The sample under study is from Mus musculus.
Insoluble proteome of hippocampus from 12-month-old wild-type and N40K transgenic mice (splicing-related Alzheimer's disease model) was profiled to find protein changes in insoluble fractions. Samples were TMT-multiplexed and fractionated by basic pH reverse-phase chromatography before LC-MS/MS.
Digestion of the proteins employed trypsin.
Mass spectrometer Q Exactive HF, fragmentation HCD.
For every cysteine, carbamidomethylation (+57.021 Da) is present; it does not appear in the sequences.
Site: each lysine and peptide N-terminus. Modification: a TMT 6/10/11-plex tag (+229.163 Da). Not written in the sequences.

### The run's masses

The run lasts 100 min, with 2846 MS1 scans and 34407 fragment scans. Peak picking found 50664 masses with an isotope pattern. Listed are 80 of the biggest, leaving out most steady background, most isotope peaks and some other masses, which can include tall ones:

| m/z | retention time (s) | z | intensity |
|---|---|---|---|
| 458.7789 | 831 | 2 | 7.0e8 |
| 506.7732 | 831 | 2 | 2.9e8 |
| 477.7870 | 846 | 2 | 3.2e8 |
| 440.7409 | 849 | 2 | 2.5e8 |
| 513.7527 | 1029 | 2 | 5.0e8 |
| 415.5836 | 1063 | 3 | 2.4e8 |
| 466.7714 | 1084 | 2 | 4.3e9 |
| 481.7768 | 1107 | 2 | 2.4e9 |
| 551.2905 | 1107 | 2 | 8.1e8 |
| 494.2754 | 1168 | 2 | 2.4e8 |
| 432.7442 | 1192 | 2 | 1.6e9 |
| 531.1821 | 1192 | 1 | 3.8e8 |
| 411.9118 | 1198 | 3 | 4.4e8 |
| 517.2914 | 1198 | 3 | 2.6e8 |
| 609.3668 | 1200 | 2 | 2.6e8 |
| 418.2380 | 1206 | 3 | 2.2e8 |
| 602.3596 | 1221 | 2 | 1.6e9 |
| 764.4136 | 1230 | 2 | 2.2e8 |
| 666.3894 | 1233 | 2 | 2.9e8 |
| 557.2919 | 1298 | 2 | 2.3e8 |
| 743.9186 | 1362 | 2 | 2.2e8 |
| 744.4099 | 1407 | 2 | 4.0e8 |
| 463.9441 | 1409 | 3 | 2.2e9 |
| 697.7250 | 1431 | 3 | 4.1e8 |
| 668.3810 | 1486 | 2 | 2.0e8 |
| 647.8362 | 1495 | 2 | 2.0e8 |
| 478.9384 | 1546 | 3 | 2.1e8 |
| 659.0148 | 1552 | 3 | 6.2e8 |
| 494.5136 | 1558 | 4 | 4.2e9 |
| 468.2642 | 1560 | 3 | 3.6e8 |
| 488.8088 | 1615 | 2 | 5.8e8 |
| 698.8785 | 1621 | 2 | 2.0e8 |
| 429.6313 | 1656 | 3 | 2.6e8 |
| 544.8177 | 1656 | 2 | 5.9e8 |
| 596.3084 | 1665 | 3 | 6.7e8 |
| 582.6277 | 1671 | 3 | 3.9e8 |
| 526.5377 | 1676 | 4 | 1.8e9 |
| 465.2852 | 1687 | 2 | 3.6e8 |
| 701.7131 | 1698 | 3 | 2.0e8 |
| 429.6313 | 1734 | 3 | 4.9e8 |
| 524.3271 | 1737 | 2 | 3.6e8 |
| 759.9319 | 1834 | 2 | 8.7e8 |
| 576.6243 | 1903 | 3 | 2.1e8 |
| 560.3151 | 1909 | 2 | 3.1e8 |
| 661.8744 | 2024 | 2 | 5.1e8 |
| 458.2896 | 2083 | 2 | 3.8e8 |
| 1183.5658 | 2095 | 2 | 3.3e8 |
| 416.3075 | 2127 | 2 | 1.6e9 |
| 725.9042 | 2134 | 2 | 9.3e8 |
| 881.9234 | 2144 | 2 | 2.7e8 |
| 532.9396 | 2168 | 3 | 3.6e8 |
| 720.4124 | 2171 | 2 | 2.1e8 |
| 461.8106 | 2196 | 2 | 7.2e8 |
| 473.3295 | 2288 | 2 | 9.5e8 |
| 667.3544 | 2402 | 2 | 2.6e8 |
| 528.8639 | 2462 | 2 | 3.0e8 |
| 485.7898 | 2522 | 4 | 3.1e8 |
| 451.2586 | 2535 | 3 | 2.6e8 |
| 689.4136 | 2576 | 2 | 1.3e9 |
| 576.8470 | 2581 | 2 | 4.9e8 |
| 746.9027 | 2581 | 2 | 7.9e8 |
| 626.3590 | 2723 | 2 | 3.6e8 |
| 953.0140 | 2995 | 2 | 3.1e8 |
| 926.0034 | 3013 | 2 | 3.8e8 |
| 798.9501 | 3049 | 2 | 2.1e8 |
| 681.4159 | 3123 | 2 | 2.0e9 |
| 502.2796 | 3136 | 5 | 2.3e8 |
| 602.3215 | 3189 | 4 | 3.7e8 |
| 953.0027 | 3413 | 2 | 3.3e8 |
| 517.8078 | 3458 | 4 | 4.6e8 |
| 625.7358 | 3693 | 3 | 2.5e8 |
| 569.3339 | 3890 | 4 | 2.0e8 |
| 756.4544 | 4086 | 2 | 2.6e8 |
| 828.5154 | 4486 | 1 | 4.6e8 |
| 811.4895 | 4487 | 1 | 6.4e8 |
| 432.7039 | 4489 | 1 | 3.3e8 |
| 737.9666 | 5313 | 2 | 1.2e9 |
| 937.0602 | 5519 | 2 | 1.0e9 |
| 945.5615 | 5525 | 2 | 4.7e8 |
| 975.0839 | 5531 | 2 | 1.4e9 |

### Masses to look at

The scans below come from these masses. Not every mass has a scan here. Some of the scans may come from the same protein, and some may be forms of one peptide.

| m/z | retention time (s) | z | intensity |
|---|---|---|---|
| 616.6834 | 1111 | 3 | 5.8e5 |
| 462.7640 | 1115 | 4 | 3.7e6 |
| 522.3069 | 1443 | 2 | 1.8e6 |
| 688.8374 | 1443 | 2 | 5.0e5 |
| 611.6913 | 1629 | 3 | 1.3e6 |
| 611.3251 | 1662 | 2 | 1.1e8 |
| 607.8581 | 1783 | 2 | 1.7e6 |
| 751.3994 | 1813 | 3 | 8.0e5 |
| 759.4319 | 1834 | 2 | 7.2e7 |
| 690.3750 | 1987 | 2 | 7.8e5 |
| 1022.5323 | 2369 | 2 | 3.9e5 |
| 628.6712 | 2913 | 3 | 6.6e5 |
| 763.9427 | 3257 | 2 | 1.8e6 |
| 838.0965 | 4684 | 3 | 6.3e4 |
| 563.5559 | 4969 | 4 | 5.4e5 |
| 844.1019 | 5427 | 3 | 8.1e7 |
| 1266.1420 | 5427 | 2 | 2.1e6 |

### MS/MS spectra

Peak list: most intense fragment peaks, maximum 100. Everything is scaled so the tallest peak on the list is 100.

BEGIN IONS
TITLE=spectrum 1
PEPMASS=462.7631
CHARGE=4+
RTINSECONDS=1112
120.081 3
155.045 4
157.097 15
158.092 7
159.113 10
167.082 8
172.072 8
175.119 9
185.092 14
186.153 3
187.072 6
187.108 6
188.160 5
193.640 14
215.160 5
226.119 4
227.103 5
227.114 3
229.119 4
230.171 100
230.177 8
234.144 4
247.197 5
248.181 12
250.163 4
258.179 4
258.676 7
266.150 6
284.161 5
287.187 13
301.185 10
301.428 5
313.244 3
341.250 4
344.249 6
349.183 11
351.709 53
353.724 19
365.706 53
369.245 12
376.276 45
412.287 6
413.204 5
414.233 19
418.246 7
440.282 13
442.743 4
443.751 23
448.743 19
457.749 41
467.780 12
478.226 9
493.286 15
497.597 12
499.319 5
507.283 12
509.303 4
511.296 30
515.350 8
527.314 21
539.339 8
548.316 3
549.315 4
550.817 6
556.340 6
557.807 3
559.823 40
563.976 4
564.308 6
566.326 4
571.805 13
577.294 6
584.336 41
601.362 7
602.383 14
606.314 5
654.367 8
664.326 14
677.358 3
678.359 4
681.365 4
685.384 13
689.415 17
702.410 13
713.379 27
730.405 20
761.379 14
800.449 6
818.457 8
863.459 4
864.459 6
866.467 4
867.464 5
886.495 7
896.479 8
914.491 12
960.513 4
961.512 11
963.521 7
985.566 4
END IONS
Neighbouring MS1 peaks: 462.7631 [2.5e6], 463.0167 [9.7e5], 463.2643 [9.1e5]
Ranking: {"RASGEPSVESSRK": "99%"}
From: Dihydropyrimidinase-related protein 2 (Dpysl2, A0AAQ4VMY7)
Matched peaks:
ion	m/z
whole tag	230.171
b5++	365.706
y1	376.276
b4-NH3	584.336
b7++	457.749
y8++	559.823
y7++	511.296
b5-NH3	713.379
b3-NH3	527.314
b5	730.405
b6++	414.233
y4++	353.724
b7-H2O++	448.743
y4-NH3	689.415
int(PS-CO)	157.097
y3-NH3	602.383
b1++	193.640
int(PS)	185.092
b2-NH3	440.282
a5	702.410
b9++	571.805
b8++	507.283
b7	914.491
y6++	467.780
int(SV-CO)	159.113
b4++	301.185
y2-NH3	515.350
b7-H2O	896.479
y5-NH3	818.457
int(PS-H2O)	167.082
a7	886.495
y5++	418.246
b4	601.362
int(PSV-H2O)	266.150
int(GE)	187.072
int(SV)	187.108
y8-H2O++	550.817
int(EP)	227.103
int(PSV)	284.161
int(EPSV)	413.204
b10-H2O++	606.314
int(VE)	229.119
y2-NH3++	258.179

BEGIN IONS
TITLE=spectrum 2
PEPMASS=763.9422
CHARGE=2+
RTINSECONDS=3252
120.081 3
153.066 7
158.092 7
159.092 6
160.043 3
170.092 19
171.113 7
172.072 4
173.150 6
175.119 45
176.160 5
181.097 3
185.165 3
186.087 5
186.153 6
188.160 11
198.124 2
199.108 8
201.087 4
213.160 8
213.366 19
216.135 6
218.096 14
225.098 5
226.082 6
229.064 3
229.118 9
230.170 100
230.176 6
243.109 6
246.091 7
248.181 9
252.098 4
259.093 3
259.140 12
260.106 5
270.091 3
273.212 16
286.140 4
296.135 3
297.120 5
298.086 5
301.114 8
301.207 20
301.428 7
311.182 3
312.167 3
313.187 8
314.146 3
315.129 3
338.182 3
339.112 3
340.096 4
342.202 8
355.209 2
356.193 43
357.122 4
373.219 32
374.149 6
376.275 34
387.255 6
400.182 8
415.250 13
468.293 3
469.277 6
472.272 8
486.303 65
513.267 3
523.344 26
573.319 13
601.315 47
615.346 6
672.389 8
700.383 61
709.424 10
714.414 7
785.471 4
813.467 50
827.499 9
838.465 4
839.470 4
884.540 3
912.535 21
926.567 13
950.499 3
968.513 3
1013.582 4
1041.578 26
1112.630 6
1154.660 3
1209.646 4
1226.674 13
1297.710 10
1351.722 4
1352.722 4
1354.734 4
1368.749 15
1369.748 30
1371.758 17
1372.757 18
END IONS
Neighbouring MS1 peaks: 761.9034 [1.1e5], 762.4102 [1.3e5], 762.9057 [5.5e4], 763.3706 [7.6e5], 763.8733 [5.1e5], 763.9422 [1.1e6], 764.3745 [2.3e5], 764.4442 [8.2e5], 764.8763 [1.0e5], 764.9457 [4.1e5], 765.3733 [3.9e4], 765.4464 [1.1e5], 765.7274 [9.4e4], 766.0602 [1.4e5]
Ranking: {"ANGEVIVEIPTR": "99%"}
From: Neuroendocrine convertase 1 (Pcsk1, P63239)
Matched peaks:
ion	m/z
whole tag	230.170
y4	486.303
b5	700.383
b6	813.467
b4	601.315
y1	175.119
y3-NH3	356.193
y3	373.219
b8	1041.578
b7	912.535
b1	301.207
a1	273.212
a4	573.319
y11	1226.674
y8	926.567
b2	415.250
y2-NH3	259.140
y7	827.499
int(EV)	229.118
int(NGEV)	400.182
b3	472.272
int(PT)	199.108
int(EVI)	342.202
a5	672.389
int(NGE)	301.114
int(VI)	213.160
y1-NH3	158.092
int(PT-CO)	171.113
y6	714.414
y10	1112.630
y4-NH3	469.277
a2	387.255
y5	615.346
a6	785.471
y11-NH3	1209.646
int(GEV)	286.140
int(NG)	172.072
a8	1013.582
y4-H2O	468.293
b9	1154.660
int(PT-H2O)	181.097
int(VI-CO)	185.165
a7	884.540
y3-H2O	355.209

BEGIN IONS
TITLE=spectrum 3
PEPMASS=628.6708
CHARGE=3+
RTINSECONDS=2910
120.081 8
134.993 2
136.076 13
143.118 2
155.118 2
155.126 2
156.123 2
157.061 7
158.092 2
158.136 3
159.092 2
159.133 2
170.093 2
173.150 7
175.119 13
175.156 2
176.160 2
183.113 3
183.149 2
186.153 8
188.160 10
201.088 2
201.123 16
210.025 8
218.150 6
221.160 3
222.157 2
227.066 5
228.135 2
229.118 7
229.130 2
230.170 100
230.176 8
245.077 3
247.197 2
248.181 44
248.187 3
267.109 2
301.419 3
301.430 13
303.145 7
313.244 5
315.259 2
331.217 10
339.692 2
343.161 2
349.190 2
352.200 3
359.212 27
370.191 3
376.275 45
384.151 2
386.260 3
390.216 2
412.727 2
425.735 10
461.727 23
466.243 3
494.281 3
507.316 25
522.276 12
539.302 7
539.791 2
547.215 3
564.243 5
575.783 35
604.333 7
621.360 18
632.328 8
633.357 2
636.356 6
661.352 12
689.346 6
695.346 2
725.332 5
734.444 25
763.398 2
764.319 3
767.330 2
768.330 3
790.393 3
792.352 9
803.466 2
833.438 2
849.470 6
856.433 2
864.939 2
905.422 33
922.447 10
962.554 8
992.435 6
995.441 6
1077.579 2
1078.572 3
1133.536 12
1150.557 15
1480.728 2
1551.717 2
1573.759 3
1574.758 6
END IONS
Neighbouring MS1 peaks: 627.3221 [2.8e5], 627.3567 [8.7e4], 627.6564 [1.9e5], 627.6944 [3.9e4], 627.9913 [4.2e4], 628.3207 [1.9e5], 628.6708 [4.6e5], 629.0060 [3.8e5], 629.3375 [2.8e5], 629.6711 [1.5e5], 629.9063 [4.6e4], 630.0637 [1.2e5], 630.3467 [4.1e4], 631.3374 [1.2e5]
Ranking: {"EYREDLDLNMK": "99%"}
From: Cilia- and flagella-associated protein 53 (Cfap53, Q9D439)
Matched peaks:
ion	m/z
whole tag	230.170
y1	376.275
b7++	575.783
b5-NH3	905.422
b1	359.212
y2	507.316
y4	734.444
b5++	461.727
y3	621.360
int(DL-CO)	201.123
b7	1150.557
immonium Y	136.076
b7-NH3	1133.536
b3-NH3	661.352
b2	522.276
a1	331.217
b5	922.447
y6	962.554
b8++	632.328
y3-NH3	604.333
int(DL)	229.118
y5	849.470
b9++	689.346
int(ED-H2O)	227.066
int(YRED)	564.243
b4-NH3	790.393
int(ED)	245.077
a2	494.281
b3++	339.692
int(LN)	228.135
y10++	763.398
int(DLN)	343.161
y7	1077.579

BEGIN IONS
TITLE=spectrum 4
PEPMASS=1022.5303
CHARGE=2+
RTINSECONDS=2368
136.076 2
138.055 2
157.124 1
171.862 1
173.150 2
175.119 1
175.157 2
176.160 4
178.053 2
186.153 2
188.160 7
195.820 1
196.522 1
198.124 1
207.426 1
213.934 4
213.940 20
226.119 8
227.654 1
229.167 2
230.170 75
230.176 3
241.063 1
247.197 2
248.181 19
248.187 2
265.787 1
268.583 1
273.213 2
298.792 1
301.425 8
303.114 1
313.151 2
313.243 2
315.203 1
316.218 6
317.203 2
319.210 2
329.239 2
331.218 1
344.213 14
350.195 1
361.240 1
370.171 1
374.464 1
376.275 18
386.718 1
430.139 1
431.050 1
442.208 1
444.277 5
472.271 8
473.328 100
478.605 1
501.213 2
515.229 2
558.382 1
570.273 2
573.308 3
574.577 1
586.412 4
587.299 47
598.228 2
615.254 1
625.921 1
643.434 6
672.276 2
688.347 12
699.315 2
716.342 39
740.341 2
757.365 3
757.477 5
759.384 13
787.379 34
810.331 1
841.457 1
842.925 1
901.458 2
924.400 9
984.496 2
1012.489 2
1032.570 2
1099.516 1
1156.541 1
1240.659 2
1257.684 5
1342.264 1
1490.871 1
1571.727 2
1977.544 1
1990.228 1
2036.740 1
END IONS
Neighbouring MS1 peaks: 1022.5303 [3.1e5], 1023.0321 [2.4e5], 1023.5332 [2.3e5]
Ranking: {"NQDEAPQSGMNGLPK": "99%"}
From: Sarcoplasmic/endoplasmic reticulum calcium ATPase regulator ARLN (Arln, Q99M08)
Matched peaks:
ion	m/z
y2	473.328
whole tag	230.170
b3	587.299
b4	716.342
b5	787.379
y1	376.275
b1	344.213
a5	759.384
a4	688.347
b2	472.271
int(PQ)	226.119
a1	316.218
y4	643.434
y5	757.477
a2	444.277
y10	1257.684
y3	586.412
b7	1012.489
a7	984.496
int(PQSGM)	501.213
int(PQS)	313.151
b4-NH3	699.315
y8	1032.570
b3-NH3	570.273
y10-NH3	1240.659
b13	1571.727
b9	1156.541
int(PQ-CO)	198.124
b8	1099.516
int(GMN)	303.114
int(PQSGMN)	615.254
int(PQSG)	370.171

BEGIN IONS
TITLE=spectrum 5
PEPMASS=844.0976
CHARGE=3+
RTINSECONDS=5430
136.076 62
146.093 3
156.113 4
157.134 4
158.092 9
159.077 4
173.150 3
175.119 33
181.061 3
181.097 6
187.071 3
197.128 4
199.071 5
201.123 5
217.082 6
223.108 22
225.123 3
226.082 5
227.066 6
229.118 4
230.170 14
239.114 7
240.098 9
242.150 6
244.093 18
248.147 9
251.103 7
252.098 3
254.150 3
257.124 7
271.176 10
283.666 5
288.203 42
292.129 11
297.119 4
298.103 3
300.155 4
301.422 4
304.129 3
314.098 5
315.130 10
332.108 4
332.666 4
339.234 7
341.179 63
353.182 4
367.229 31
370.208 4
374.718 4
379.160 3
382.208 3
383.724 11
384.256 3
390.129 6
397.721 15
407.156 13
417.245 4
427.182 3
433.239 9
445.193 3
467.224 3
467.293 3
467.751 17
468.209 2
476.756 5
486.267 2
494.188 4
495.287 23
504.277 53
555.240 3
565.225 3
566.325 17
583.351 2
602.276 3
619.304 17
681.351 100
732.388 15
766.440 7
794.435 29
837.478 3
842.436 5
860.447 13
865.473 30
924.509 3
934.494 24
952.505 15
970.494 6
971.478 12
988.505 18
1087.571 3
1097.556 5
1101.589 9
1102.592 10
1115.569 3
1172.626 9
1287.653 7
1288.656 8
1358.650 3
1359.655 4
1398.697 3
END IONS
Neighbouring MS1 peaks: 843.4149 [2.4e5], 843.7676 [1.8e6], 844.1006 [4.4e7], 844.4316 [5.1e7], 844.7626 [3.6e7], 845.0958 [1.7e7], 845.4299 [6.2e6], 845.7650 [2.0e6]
Ranking: {"HQADIASYQDAIQQLDSELR": "99%"}
From: Neurofilament heavy polypeptide (Nefh, P19246)
Matched peaks:
ion	m/z
b4	681.351
b4++	341.179
immonium Y	136.076
y4	504.277
y2	288.203
y1	175.119
b1	367.229
b6	865.473
b5	794.435
b7-H2O	934.494
b2	495.287
int(SY-CO)	223.108
int(QD)	244.093
y8	988.505
b7-H2O++	467.751
y5	619.304
b3	566.325
y6	732.388
b5++	397.721
b7	952.505
whole tag	230.170
y7	860.447
int(YQD)	407.156
y8-NH3	971.478
int(YQ)	292.129
y9 13C	1102.592
y2-NH3	271.176
int(QAD)	315.130
y9	1101.589
b6++	433.239
b2++	248.147
y1-NH3	158.092
y10	1172.626
y11 13C	1288.656
int(QQ)	257.124
a5	766.440
a1	339.234
y11	1287.653
int(SY)	251.103
int(IQ)	242.150
y8-H2O	970.494
int(SE)	217.082
b7++	476.756
b3++	283.666
int(SE-H2O)	199.071
int(DI-CO)	201.123
y7-H2O	842.436
int(DSE-H2O)	314.098
b8-H2O	1097.556
b4-NH3++	332.666
int(SYQD)	494.188
y3	417.245
int(IQQ)	370.208
int(AS)	159.077
int(DI)	229.118
b10 13C	1359.655
int(ADI)	300.155
int(DSE)	332.108
b10	1358.650
a7	924.509
int(AD)	187.071
y12-NH3	1398.697
int(SYQ)	379.160
a8	1087.571
b8	1115.569
int(LDSE)	445.193
a6	837.478
y5-NH3	602.276
a2	467.293
y4-H2O	486.267

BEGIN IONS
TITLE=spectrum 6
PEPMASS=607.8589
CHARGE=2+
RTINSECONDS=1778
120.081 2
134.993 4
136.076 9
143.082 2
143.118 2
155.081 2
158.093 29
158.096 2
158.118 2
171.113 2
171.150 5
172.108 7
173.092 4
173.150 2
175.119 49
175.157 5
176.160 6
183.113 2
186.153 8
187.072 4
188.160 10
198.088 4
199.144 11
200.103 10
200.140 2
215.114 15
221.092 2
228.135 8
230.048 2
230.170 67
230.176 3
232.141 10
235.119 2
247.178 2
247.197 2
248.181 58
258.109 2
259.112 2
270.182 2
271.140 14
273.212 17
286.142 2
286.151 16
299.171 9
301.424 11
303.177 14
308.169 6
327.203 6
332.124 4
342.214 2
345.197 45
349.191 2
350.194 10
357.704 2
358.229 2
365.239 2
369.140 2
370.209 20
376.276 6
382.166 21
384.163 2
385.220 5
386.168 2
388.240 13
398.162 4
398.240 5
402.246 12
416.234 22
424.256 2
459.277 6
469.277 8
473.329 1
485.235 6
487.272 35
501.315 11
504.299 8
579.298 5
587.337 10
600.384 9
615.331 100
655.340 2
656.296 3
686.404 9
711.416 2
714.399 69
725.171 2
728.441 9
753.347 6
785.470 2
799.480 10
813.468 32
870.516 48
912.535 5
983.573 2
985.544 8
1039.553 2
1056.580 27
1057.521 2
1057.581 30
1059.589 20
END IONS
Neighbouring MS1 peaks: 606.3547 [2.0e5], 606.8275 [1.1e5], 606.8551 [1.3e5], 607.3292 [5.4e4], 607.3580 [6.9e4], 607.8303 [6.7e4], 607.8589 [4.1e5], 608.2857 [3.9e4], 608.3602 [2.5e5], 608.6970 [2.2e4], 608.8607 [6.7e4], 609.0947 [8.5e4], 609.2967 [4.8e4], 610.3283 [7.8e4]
Ranking: {"DAAQVVVAGR": "99%"}
From: GATOR2 complex protein WDR24 (Wdr24, Q8CFJ9)
Matched peaks:
ion	m/z
b4	615.331
b5	714.399
whole tag	230.170
y1	175.119
y9	870.516
b1	345.197
b3	487.272
b6	813.468
y1-NH3	158.093
b2	416.234
int(AAQV)	370.209
y3-NH3	286.151
y2-NH3	215.114
int(AAQ)	271.140
y3	303.177
a2	388.240
y4	402.246
y5	501.315
int(VV)	199.144
y2	232.141
y8	799.480
int(AQ)	200.103
a4	587.337
int(AQV)	299.171
y6	600.384
a5	686.404
y7	728.441
int(QV)	228.135
int(AQ-CO)	172.108
a3	459.277
int(QVV)	327.203
int(VV-CO)	171.150
y4-NH3	385.220
b7	912.535
int(AQVV)	398.240
int(QV-CO)	200.140
int(VA-CO)	143.118
y7-NH3	711.416
int(AA)	143.082
int(VVA)	270.182
a6	785.470
int(VA)	171.113
b8	983.573

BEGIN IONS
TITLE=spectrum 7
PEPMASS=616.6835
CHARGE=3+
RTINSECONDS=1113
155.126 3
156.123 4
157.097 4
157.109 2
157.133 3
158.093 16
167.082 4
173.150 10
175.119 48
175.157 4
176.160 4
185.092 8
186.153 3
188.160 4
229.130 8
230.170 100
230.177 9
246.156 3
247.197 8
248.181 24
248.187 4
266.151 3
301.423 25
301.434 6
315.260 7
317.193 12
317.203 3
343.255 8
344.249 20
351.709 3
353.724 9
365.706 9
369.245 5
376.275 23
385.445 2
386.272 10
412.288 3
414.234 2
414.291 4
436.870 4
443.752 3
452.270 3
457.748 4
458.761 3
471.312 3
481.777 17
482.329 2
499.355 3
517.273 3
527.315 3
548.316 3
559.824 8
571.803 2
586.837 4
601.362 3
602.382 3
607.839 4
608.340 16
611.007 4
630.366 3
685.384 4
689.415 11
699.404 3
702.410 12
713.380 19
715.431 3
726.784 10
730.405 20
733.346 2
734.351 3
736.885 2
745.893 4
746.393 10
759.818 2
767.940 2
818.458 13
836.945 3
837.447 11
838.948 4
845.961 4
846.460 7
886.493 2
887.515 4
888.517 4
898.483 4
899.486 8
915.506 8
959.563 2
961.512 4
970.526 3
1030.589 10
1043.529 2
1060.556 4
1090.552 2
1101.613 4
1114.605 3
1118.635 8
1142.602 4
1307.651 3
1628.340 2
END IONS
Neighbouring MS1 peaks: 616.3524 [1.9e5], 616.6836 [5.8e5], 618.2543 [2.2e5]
Same neutral mass as scan 1, at another charge and at about the same time. The peaks in common include that scan's b5, b5++, b6++, b7++, b9++, y1, y4++ and y8++.
Ranking: {"RASGEPSVESSRK": "99%"}
From: Dihydropyrimidinase-related protein 2 (Dpysl2, A0AAQ4VMY7)
Matched peaks:
ion	m/z
whole tag	230.170
y1	376.275
b5	730.405
b5-NH3	713.380
y5-NH3	818.458
a5	702.410
y4-NH3	689.415
b1	386.272
b5++	365.706
y4++	353.724
y8++	559.824
y8	1118.635
b9	1142.602
y8-NH3	1101.613
precursor-NH3+++	611.007
b7++	457.748
y3-NH3	602.382
b4	601.362
a9	1114.605
b3-NH3	527.315
b9++	571.803
b12++	736.885
b6++	414.234

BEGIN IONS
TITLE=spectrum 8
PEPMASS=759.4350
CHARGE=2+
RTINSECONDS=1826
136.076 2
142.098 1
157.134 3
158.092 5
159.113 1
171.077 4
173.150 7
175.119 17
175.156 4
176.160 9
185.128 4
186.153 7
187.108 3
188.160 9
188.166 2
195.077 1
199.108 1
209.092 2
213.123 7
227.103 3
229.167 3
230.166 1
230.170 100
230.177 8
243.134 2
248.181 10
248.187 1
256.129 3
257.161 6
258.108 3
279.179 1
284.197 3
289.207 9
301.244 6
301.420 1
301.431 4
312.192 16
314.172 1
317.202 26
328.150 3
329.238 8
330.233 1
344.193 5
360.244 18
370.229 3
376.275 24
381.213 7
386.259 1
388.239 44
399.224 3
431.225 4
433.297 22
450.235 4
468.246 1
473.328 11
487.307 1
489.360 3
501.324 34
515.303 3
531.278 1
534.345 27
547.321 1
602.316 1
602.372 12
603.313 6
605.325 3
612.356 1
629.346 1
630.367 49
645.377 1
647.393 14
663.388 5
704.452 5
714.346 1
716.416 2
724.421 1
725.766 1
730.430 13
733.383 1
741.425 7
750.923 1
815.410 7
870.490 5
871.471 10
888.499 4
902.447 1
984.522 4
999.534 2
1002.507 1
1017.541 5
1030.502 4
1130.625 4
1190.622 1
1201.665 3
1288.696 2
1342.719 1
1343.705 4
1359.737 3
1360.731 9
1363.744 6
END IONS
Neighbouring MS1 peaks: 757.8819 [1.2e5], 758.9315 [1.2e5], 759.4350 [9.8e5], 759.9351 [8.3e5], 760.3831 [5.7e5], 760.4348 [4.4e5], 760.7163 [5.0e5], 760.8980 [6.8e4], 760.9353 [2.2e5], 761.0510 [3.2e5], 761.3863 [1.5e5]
Ranking: {"SALEQPETGK": "99%"}
From: Zinc finger CCCH domain-containing protein 4 (Zc3h4, Q6ZPZ3)
Matched peaks:
ion	m/z
whole tag	230.170
b4	630.367
b2	388.239
b3	501.324
y3	534.345
b1	317.202
y1	376.275
y2	433.297
a2	360.244
a4	602.372
a3	473.328
y6-NH3	871.471
a1	289.207
y7	1017.541
y6-H2O	870.490
y4	663.388
int(AL)	185.128
y6	888.499
y8	1130.625
b7	984.522
int(PE)	227.103
b2-H2O	370.229
int(EQ)	258.108
int(AL-CO)	157.134
y9	1201.665
int(PET)	328.150
y7-H2O	999.534
int(PE-H2O)	209.092
int(LE)	243.134
int(PE-CO)	199.108
int(LEQP)	468.246
y4-H2O	645.377
precursor-NH3++	750.923
int(ALE)	314.172
b4-H2O	612.356
Probably co-isolated: VGENADSQIK (2+), giving b2 386.259, y2 489.360, b3 515.303, b4 629.346, y4 704.452, b6 815.410, b7 902.447, b8 1030.502, y9 1190.622

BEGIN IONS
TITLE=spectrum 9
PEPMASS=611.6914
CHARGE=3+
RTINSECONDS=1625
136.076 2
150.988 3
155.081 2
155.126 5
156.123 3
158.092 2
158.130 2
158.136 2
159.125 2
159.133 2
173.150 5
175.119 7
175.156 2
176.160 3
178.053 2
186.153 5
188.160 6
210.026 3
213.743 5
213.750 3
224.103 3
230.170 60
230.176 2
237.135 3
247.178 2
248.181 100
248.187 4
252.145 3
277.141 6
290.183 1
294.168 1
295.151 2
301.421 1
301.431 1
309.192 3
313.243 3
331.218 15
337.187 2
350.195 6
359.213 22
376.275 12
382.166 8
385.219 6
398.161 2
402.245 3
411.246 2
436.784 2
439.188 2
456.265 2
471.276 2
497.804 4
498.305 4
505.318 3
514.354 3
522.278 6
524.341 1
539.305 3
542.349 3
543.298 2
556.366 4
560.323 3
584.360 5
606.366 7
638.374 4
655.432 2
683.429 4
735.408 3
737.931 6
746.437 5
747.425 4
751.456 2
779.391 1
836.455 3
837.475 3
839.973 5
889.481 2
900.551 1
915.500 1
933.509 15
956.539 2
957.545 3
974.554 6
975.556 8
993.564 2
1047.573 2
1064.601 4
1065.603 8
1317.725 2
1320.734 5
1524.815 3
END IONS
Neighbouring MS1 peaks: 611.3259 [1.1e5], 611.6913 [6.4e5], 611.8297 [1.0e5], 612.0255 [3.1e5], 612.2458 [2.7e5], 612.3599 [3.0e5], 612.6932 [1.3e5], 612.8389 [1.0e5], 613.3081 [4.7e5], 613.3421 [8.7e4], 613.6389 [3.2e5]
Ranking: {"EPSKPTETEK": "99%"}
From: Neurofilament heavy polypeptide (Nefh, P19246)
Matched peaks:
ion	m/z
whole tag	230.170
b1	359.213
y6	933.509
a1	331.218
y1	376.275
y3	606.366
y9++	737.931
y2	505.318
y5	836.455
y4	735.408
b3	543.298
b2	456.265
y6-H2O	915.500
b4	900.551

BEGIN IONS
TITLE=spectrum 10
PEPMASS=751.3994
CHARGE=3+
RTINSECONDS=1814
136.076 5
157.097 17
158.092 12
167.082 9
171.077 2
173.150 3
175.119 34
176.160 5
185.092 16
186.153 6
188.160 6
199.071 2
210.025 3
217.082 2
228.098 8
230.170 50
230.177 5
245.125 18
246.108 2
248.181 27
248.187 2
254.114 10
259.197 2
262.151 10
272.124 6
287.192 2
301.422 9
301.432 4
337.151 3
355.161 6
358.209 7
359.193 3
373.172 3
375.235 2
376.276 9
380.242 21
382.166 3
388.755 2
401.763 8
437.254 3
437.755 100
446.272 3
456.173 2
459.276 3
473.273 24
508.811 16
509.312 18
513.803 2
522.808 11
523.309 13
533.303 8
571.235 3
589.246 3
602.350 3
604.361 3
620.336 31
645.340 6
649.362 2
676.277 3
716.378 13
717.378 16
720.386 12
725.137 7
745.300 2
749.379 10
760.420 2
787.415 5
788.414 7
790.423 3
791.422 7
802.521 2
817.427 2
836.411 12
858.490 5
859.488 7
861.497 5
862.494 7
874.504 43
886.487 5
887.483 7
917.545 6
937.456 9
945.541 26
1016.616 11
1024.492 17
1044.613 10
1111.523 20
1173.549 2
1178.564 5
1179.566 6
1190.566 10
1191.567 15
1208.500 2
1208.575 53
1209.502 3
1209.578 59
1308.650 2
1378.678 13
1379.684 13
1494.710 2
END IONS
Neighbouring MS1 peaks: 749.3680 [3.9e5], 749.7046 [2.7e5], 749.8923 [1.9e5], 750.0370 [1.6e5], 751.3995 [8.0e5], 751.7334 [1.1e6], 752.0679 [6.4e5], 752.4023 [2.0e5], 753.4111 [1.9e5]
Ranking: {"GKDDAVPSSTSESSALSR": "99%"}
From: Guanine nucleotide exchange factor DBS (Mcf2l, E9PXE2)
Matched peaks:
ion	m/z
b4++	437.755
y12 13C	1209.578
y12	1208.575
whole tag	230.170
b4	874.504
y1	175.119
y6	620.336
b5	945.541
b5++	473.273
b3++	380.242
y11	1111.523
y2-NH3	245.125
int(PS-CO)	157.097
y10	1024.492
int(PS)	185.092
y14 13C	1379.684
y14	1378.678
b6++ 13C	523.309
y8	836.411
y1-NH3	158.092
a6	1016.616
b6++	522.808
y2	262.151
int(PSS-H2O)	254.114
y7	749.379
y12-H2O	1190.566
b6	1044.613
y9	937.456
int(PS-H2O)	167.082
y5	533.303
int(SSA-H2O)	228.098
y3-NH3	358.209
a5	917.545
int(PSS)	272.124
y4	446.272
int(PSST)	373.172
int(SSAL)	359.193
int(PSSTSE)	589.246
y3	375.235
int(SSA)	246.108
int(SE)	217.082
int(SE-H2O)	199.071
a1	259.197
b6-H2O++	513.803
b1	287.192
b9-H2O++	649.362

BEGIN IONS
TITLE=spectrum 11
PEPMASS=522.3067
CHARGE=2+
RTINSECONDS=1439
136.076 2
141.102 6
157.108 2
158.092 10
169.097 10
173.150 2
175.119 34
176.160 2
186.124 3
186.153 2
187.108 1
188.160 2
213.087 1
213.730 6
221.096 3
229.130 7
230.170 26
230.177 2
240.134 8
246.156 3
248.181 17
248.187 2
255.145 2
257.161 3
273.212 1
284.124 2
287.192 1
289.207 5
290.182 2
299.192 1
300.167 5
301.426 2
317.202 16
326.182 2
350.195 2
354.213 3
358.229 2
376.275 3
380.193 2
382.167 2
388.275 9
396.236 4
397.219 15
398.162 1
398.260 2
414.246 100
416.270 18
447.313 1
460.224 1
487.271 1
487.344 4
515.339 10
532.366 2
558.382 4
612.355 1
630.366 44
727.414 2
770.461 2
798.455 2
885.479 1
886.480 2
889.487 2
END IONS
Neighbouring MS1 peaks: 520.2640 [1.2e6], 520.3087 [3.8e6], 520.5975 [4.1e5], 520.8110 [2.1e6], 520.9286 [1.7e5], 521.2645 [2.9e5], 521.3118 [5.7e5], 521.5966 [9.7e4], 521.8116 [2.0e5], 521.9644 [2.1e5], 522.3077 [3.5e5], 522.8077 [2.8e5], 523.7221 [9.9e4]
Ranking: {"SVVDPAAR": "99%"}
From: PRELI domain containing protein 3A (Prelid3a, Q8VE85)
Matched peaks:
ion	m/z
y4	414.246
b4	630.366
y1	175.119
whole tag	230.170
b2	416.270
b1	317.202
y4-NH3	397.219
int(PA)	169.097
y1-NH3	158.092
b3	515.339
a2	388.275
int(PAA)	240.134
y2-NH3	229.130
int(PA-CO)	141.102
y3-NH3	300.167
a1	289.207
y4-H2O	396.236
a3	487.344
y2	246.156
y1-H2O	157.108
b6	798.455
b2-H2O	398.260
int(DPA)	284.124
a6	770.461
b5	727.414
b4-H2O	612.355
int(DP)	213.087

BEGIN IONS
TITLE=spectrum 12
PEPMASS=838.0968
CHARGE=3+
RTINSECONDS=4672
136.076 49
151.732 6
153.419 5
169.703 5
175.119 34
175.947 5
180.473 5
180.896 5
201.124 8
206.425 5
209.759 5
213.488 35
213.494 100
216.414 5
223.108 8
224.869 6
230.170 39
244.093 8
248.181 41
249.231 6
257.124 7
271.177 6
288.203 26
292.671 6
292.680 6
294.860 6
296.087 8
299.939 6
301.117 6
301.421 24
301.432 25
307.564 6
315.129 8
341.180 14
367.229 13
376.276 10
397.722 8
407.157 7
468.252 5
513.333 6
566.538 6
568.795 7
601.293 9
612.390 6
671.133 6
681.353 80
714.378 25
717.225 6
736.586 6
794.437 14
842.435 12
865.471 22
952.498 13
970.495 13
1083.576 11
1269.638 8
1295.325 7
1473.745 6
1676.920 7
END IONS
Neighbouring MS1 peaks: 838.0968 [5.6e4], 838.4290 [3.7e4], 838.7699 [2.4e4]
Against scan 5, the neutral mass is about 18.00 Da lighter. The peaks in common include that scan's b4, b4++, b5, b5++, b6, b7, y1 and y2. Moved by the same mass: that scan's y5 to 601.293, y6 to 714.378, y7 to 842.435, y8 to 970.495, y9 to 1083.576.
Ranking: {"HQADIASYQDAIQQLD(-18.01)SELR": "50%", "HQADIASYQDAIQQLDS(-18.01)ELR": "25%", "HQADIASYQDAIQQLDSE(-18.01)LR": "10%"}
The fragments leave the site open.
From: Neurofilament heavy polypeptide (Nefh, P19246)
Matched peaks for the first candidate:
ion	m/z
b4	681.353
immonium Y	136.076
whole tag	230.170
y1	175.119
y2	288.203
y6	714.378
b6	865.471
b4++	341.180
b5	794.437
y8	970.495
b1	367.229
b7	952.498
y7	842.435
y9	1083.576
y5	601.293
int(QAD)	315.129
int(QD)	244.093
y11	1269.638
b5++	397.722
int(QQ)	257.124
int(YQD)	407.157
y2-NH3	271.177

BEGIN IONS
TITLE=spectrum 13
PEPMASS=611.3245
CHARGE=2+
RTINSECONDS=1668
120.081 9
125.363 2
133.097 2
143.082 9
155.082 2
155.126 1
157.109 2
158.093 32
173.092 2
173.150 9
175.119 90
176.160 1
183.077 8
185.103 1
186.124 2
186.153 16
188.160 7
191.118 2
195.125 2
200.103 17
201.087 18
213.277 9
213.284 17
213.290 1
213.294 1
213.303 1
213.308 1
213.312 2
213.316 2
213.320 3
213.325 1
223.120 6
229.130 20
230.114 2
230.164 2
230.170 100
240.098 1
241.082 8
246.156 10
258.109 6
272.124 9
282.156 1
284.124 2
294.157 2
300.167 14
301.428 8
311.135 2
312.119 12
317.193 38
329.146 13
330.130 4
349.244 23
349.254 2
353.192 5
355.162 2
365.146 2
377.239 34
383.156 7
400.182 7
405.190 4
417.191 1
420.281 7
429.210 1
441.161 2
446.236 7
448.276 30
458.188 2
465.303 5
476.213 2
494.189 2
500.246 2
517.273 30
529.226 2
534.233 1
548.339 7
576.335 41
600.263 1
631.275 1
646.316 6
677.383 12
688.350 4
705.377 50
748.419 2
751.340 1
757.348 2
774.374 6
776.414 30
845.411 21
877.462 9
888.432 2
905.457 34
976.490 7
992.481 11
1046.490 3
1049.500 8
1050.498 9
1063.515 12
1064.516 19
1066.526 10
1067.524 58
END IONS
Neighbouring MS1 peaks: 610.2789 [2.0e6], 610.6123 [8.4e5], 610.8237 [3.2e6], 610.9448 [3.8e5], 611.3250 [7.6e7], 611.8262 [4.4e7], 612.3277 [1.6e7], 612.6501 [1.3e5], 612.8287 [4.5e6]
Ranking: {"FAQEAEAAR": "99%"}
From: Neurofilament heavy polypeptide (Nefh, P19246)
Matched peaks:
ion	m/z
whole tag	230.170
y1	175.119
b4	705.377
b3	576.335
y3	317.193
b6	905.457
b1	377.239
y1-NH3	158.093
y5	517.273
b5	776.414
b2	448.276
a1	349.244
y8	845.411
y2-NH3	229.130
int(EA)	201.087
int(AQ)	200.103
y3-NH3	300.167
int(AQE)	329.146
a4	677.383
int(EAE-H2O)	312.119
y2	246.156
immonium F	120.081
int(AEA)	272.124
int(AA)	143.082
a6	877.462
int(EA-H2O)	183.077
b7	976.490
a2	420.281
a3	548.339
int(AQEA)	400.182
y4	446.236
y7	774.374
int(QE)	258.109
y6	646.316
int(EAE)	330.130
b4-NH3	688.350
a5	748.419
int(EA-CO)	173.092
int(QE-CO)	230.114
int(QEAE)	458.188
y5-NH3	500.246
y1-H2O	157.109
y7-NH3	757.348
int(AQE-H2O)	311.135
b6-NH3	888.432
int(QE-H2O)	240.098
y4-NH3	429.210

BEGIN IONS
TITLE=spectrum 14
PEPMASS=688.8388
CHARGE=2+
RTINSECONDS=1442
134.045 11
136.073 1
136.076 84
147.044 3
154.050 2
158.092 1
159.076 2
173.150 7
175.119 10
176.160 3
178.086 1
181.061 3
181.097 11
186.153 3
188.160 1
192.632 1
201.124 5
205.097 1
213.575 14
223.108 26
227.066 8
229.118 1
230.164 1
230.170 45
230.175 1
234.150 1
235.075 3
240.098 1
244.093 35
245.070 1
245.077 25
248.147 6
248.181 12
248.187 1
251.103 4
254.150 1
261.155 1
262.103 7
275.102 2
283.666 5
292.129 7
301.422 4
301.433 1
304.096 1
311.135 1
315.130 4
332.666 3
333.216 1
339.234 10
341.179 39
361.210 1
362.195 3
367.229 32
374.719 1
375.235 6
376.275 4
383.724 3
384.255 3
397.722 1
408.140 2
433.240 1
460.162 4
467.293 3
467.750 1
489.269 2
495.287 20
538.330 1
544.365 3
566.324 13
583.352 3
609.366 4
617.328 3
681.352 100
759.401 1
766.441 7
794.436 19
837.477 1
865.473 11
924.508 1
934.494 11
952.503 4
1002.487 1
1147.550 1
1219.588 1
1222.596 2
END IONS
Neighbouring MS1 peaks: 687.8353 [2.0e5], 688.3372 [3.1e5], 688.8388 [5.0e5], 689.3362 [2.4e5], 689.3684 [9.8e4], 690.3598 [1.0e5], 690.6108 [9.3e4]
Relative to scan 5, the neutral mass is about 1153.61 Da lighter. The peaks in common include scan 5's b2, b3, b4, b5, b5++, b6, b6++ and b7. Shifted by that mass: scan 5's y11 to 134.045 (y1 here).
Ranking: {"HQADIASYQD": "99%"}
From: Neurofilament heavy polypeptide (Nefh, P19246)
Matched peaks:
ion	m/z
b4	681.352
immonium Y	136.076
whole tag	230.170
y2-H2O	244.093
b1	367.229
int(SY-CO)	223.108
y2-NH3	245.077
b2	495.287
b5	794.436
b3	566.324
b7-H2O	934.494
y1	134.045
b6	865.473
a1	339.234
y2	262.103
int(YQ)	292.129
a5	766.441
int(DI-CO)	201.124
int(SY)	251.103
int(QAD)	315.130
b7	952.503
a2	467.293
y3-NH3	408.140
int(AS)	159.076
b5++	397.722
a6	837.477
b7-H2O++	467.750
int(DI)	229.118
a7	924.508
a3	538.330
b6++	433.240

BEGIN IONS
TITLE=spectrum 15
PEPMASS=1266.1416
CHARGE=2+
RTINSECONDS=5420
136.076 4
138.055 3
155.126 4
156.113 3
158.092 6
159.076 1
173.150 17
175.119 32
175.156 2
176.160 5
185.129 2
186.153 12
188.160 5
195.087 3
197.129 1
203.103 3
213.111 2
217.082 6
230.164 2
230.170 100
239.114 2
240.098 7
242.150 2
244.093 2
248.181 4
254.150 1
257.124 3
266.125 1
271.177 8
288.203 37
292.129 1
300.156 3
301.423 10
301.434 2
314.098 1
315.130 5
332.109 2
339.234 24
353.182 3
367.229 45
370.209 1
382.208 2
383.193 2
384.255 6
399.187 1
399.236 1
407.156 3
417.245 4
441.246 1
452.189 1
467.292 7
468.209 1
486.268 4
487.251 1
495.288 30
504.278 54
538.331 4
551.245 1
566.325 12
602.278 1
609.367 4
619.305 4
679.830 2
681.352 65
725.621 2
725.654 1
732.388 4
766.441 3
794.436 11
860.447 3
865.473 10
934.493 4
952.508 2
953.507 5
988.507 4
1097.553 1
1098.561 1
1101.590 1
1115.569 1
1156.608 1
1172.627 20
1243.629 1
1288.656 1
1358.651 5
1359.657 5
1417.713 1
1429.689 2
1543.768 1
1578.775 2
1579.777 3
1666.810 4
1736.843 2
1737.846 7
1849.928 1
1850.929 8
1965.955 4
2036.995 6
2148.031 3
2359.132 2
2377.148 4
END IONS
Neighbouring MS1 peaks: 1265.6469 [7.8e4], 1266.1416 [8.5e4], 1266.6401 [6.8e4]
Ranking: {"HQADIASYQDAIQQLDSELR isolated at M+1": "90%"}
From: Neurofilament heavy polypeptide (Nefh, P19246)
Matched peaks:
ion	m/z
whole tag	230.170
b4	681.352
y4	504.278
b1	367.229
y2	288.203
y1	175.119
b2	495.288
a1	339.234
y10	1172.627
b3	566.325
b5	794.436
b6	865.473
y16 13C	1850.929
y2-NH3	271.177
y15 13C	1737.846
a2	467.292
y1-NH3	158.092
int(SE)	217.082
b10 13C	1359.657
int(QAD)	315.130
b10	1358.651
b7 13C	953.507
y5	619.305
b7-H2O	934.493
y6	732.388
y4-H2O	486.268
y3	417.245
immonium Y	136.076
a3	538.331
y8	988.507
int(QQ)	257.124
int(ADI)	300.156
y13 13C	1579.777
int(YQD)	407.156
a5	766.441
y7	860.447
b10++	679.830
int(QD)	244.093
b11	1429.689
y15	1736.843
y13	1578.775
b7	952.508
int(IQ)	242.150
int(IA)	185.129
int(DSE)	332.109
b8	1115.569
y9	1101.590
int(AS)	159.076
int(IQQ)	370.209
b8-H2O 13C	1098.561
int(DSE-H2O)	314.098
y5-NH3	602.278
b8-H2O	1097.553
y4-NH3	487.251
y16	1849.928
int(AIQQ)	441.246
b9	1243.629
int(YQ)	292.129
y3-H2O	399.236

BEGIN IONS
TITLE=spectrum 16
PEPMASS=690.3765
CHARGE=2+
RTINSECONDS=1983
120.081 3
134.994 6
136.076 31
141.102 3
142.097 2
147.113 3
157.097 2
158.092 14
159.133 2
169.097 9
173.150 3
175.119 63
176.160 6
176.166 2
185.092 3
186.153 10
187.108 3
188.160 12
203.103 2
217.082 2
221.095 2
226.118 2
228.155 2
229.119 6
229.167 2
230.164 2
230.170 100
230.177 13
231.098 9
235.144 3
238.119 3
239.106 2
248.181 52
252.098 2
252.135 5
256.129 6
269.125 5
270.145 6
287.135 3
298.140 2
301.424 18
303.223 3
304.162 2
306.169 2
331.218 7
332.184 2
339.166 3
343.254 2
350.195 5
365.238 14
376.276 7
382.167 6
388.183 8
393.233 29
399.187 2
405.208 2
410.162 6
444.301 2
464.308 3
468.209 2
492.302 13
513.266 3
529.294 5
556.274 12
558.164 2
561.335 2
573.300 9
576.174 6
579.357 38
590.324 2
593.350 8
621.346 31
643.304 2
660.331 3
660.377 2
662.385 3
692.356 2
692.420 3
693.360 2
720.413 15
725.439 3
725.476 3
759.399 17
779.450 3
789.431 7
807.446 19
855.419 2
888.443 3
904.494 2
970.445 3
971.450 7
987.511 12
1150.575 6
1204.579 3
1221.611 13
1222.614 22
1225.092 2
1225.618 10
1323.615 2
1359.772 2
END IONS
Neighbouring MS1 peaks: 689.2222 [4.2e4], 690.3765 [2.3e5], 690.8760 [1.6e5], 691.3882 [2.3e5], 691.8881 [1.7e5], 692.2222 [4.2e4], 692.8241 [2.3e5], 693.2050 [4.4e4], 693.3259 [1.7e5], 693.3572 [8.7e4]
Ranking: {"YVEVSPATER": "99%"}
From: RNA-binding protein 12 (Rbm12, Q8R4X3)
Matched peaks:
ion	m/z
whole tag	230.170
y1	175.119
immonium Y	136.076
b3	621.346
b1	393.233
b5	807.446
y7	759.399
b4	720.413
y1-NH3	158.092
a1	365.238
b2	492.302
y5-NH3	556.274
y9	987.511
y5	573.300
a3	593.350
y3-NH3	388.183
b5-H2O	789.431
int(SPA)	256.129
int(PAT)	270.145
int(PAT-H2O)	252.135
a2	464.308
y8	888.443
y2-NH3	287.135
a4	692.420
y6	660.331
a5	779.450
int(SPA-H2O)	238.119
y3	405.208
int(PATE)	399.187
y2	304.162
b6	904.494
y6-NH3	643.304

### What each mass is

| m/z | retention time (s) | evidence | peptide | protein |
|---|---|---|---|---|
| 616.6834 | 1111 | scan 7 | RASGEPSVESSRK | Dpysl2 |
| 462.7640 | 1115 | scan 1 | RASGEPSVESSRK | Dpysl2 |
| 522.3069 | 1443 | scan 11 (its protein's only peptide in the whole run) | SVVDPAAR | Prelid3a (rests on one peptide) |
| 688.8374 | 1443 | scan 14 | HQADIASYQD | Nefh |
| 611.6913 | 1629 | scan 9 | EPSKPTETEK | Nefh |
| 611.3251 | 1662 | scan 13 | FAQEAEAAR | Nefh |
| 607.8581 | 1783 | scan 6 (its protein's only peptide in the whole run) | DAAQVVVAGR | Wdr24 (rests on one peptide) |
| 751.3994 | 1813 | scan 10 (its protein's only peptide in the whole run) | GKDDAVPSSTSESSALSR | Mcf2l (rests on one peptide) |
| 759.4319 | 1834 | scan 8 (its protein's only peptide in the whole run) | SALEQPETGK | Zc3h4 (rests on one peptide) |
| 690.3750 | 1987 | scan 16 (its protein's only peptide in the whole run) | YVEVSPATER | Rbm12 (rests on one peptide) |
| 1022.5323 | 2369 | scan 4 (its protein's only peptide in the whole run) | NQDEAPQSGMNGLPK | Arln (rests on one peptide) |
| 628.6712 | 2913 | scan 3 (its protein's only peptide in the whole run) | EYREDLDLNMK | Cfap53 (rests on one peptide) |
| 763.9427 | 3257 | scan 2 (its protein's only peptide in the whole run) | ANGEVIVEIPTR | Pcsk1 (rests on one peptide) |
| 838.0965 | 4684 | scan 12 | HQADIASYQDAIQQLD(-18.01)SELR (site uncertain) | Nefh |
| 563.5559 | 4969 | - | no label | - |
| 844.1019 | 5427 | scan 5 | HQADIASYQDAIQQLDSELR | Nefh |
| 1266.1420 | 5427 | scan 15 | HQADIASYQDAIQQLDSELR isolated at M+1 | Nefh |

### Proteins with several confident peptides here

- Scans 5, 9, 12, 13, 14 and 15: 4 peptides of Neurofilament heavy polypeptide (Nefh, P19246). These scans cover residues 203-211, 351-370 and 999-1008 of its 1090 residues.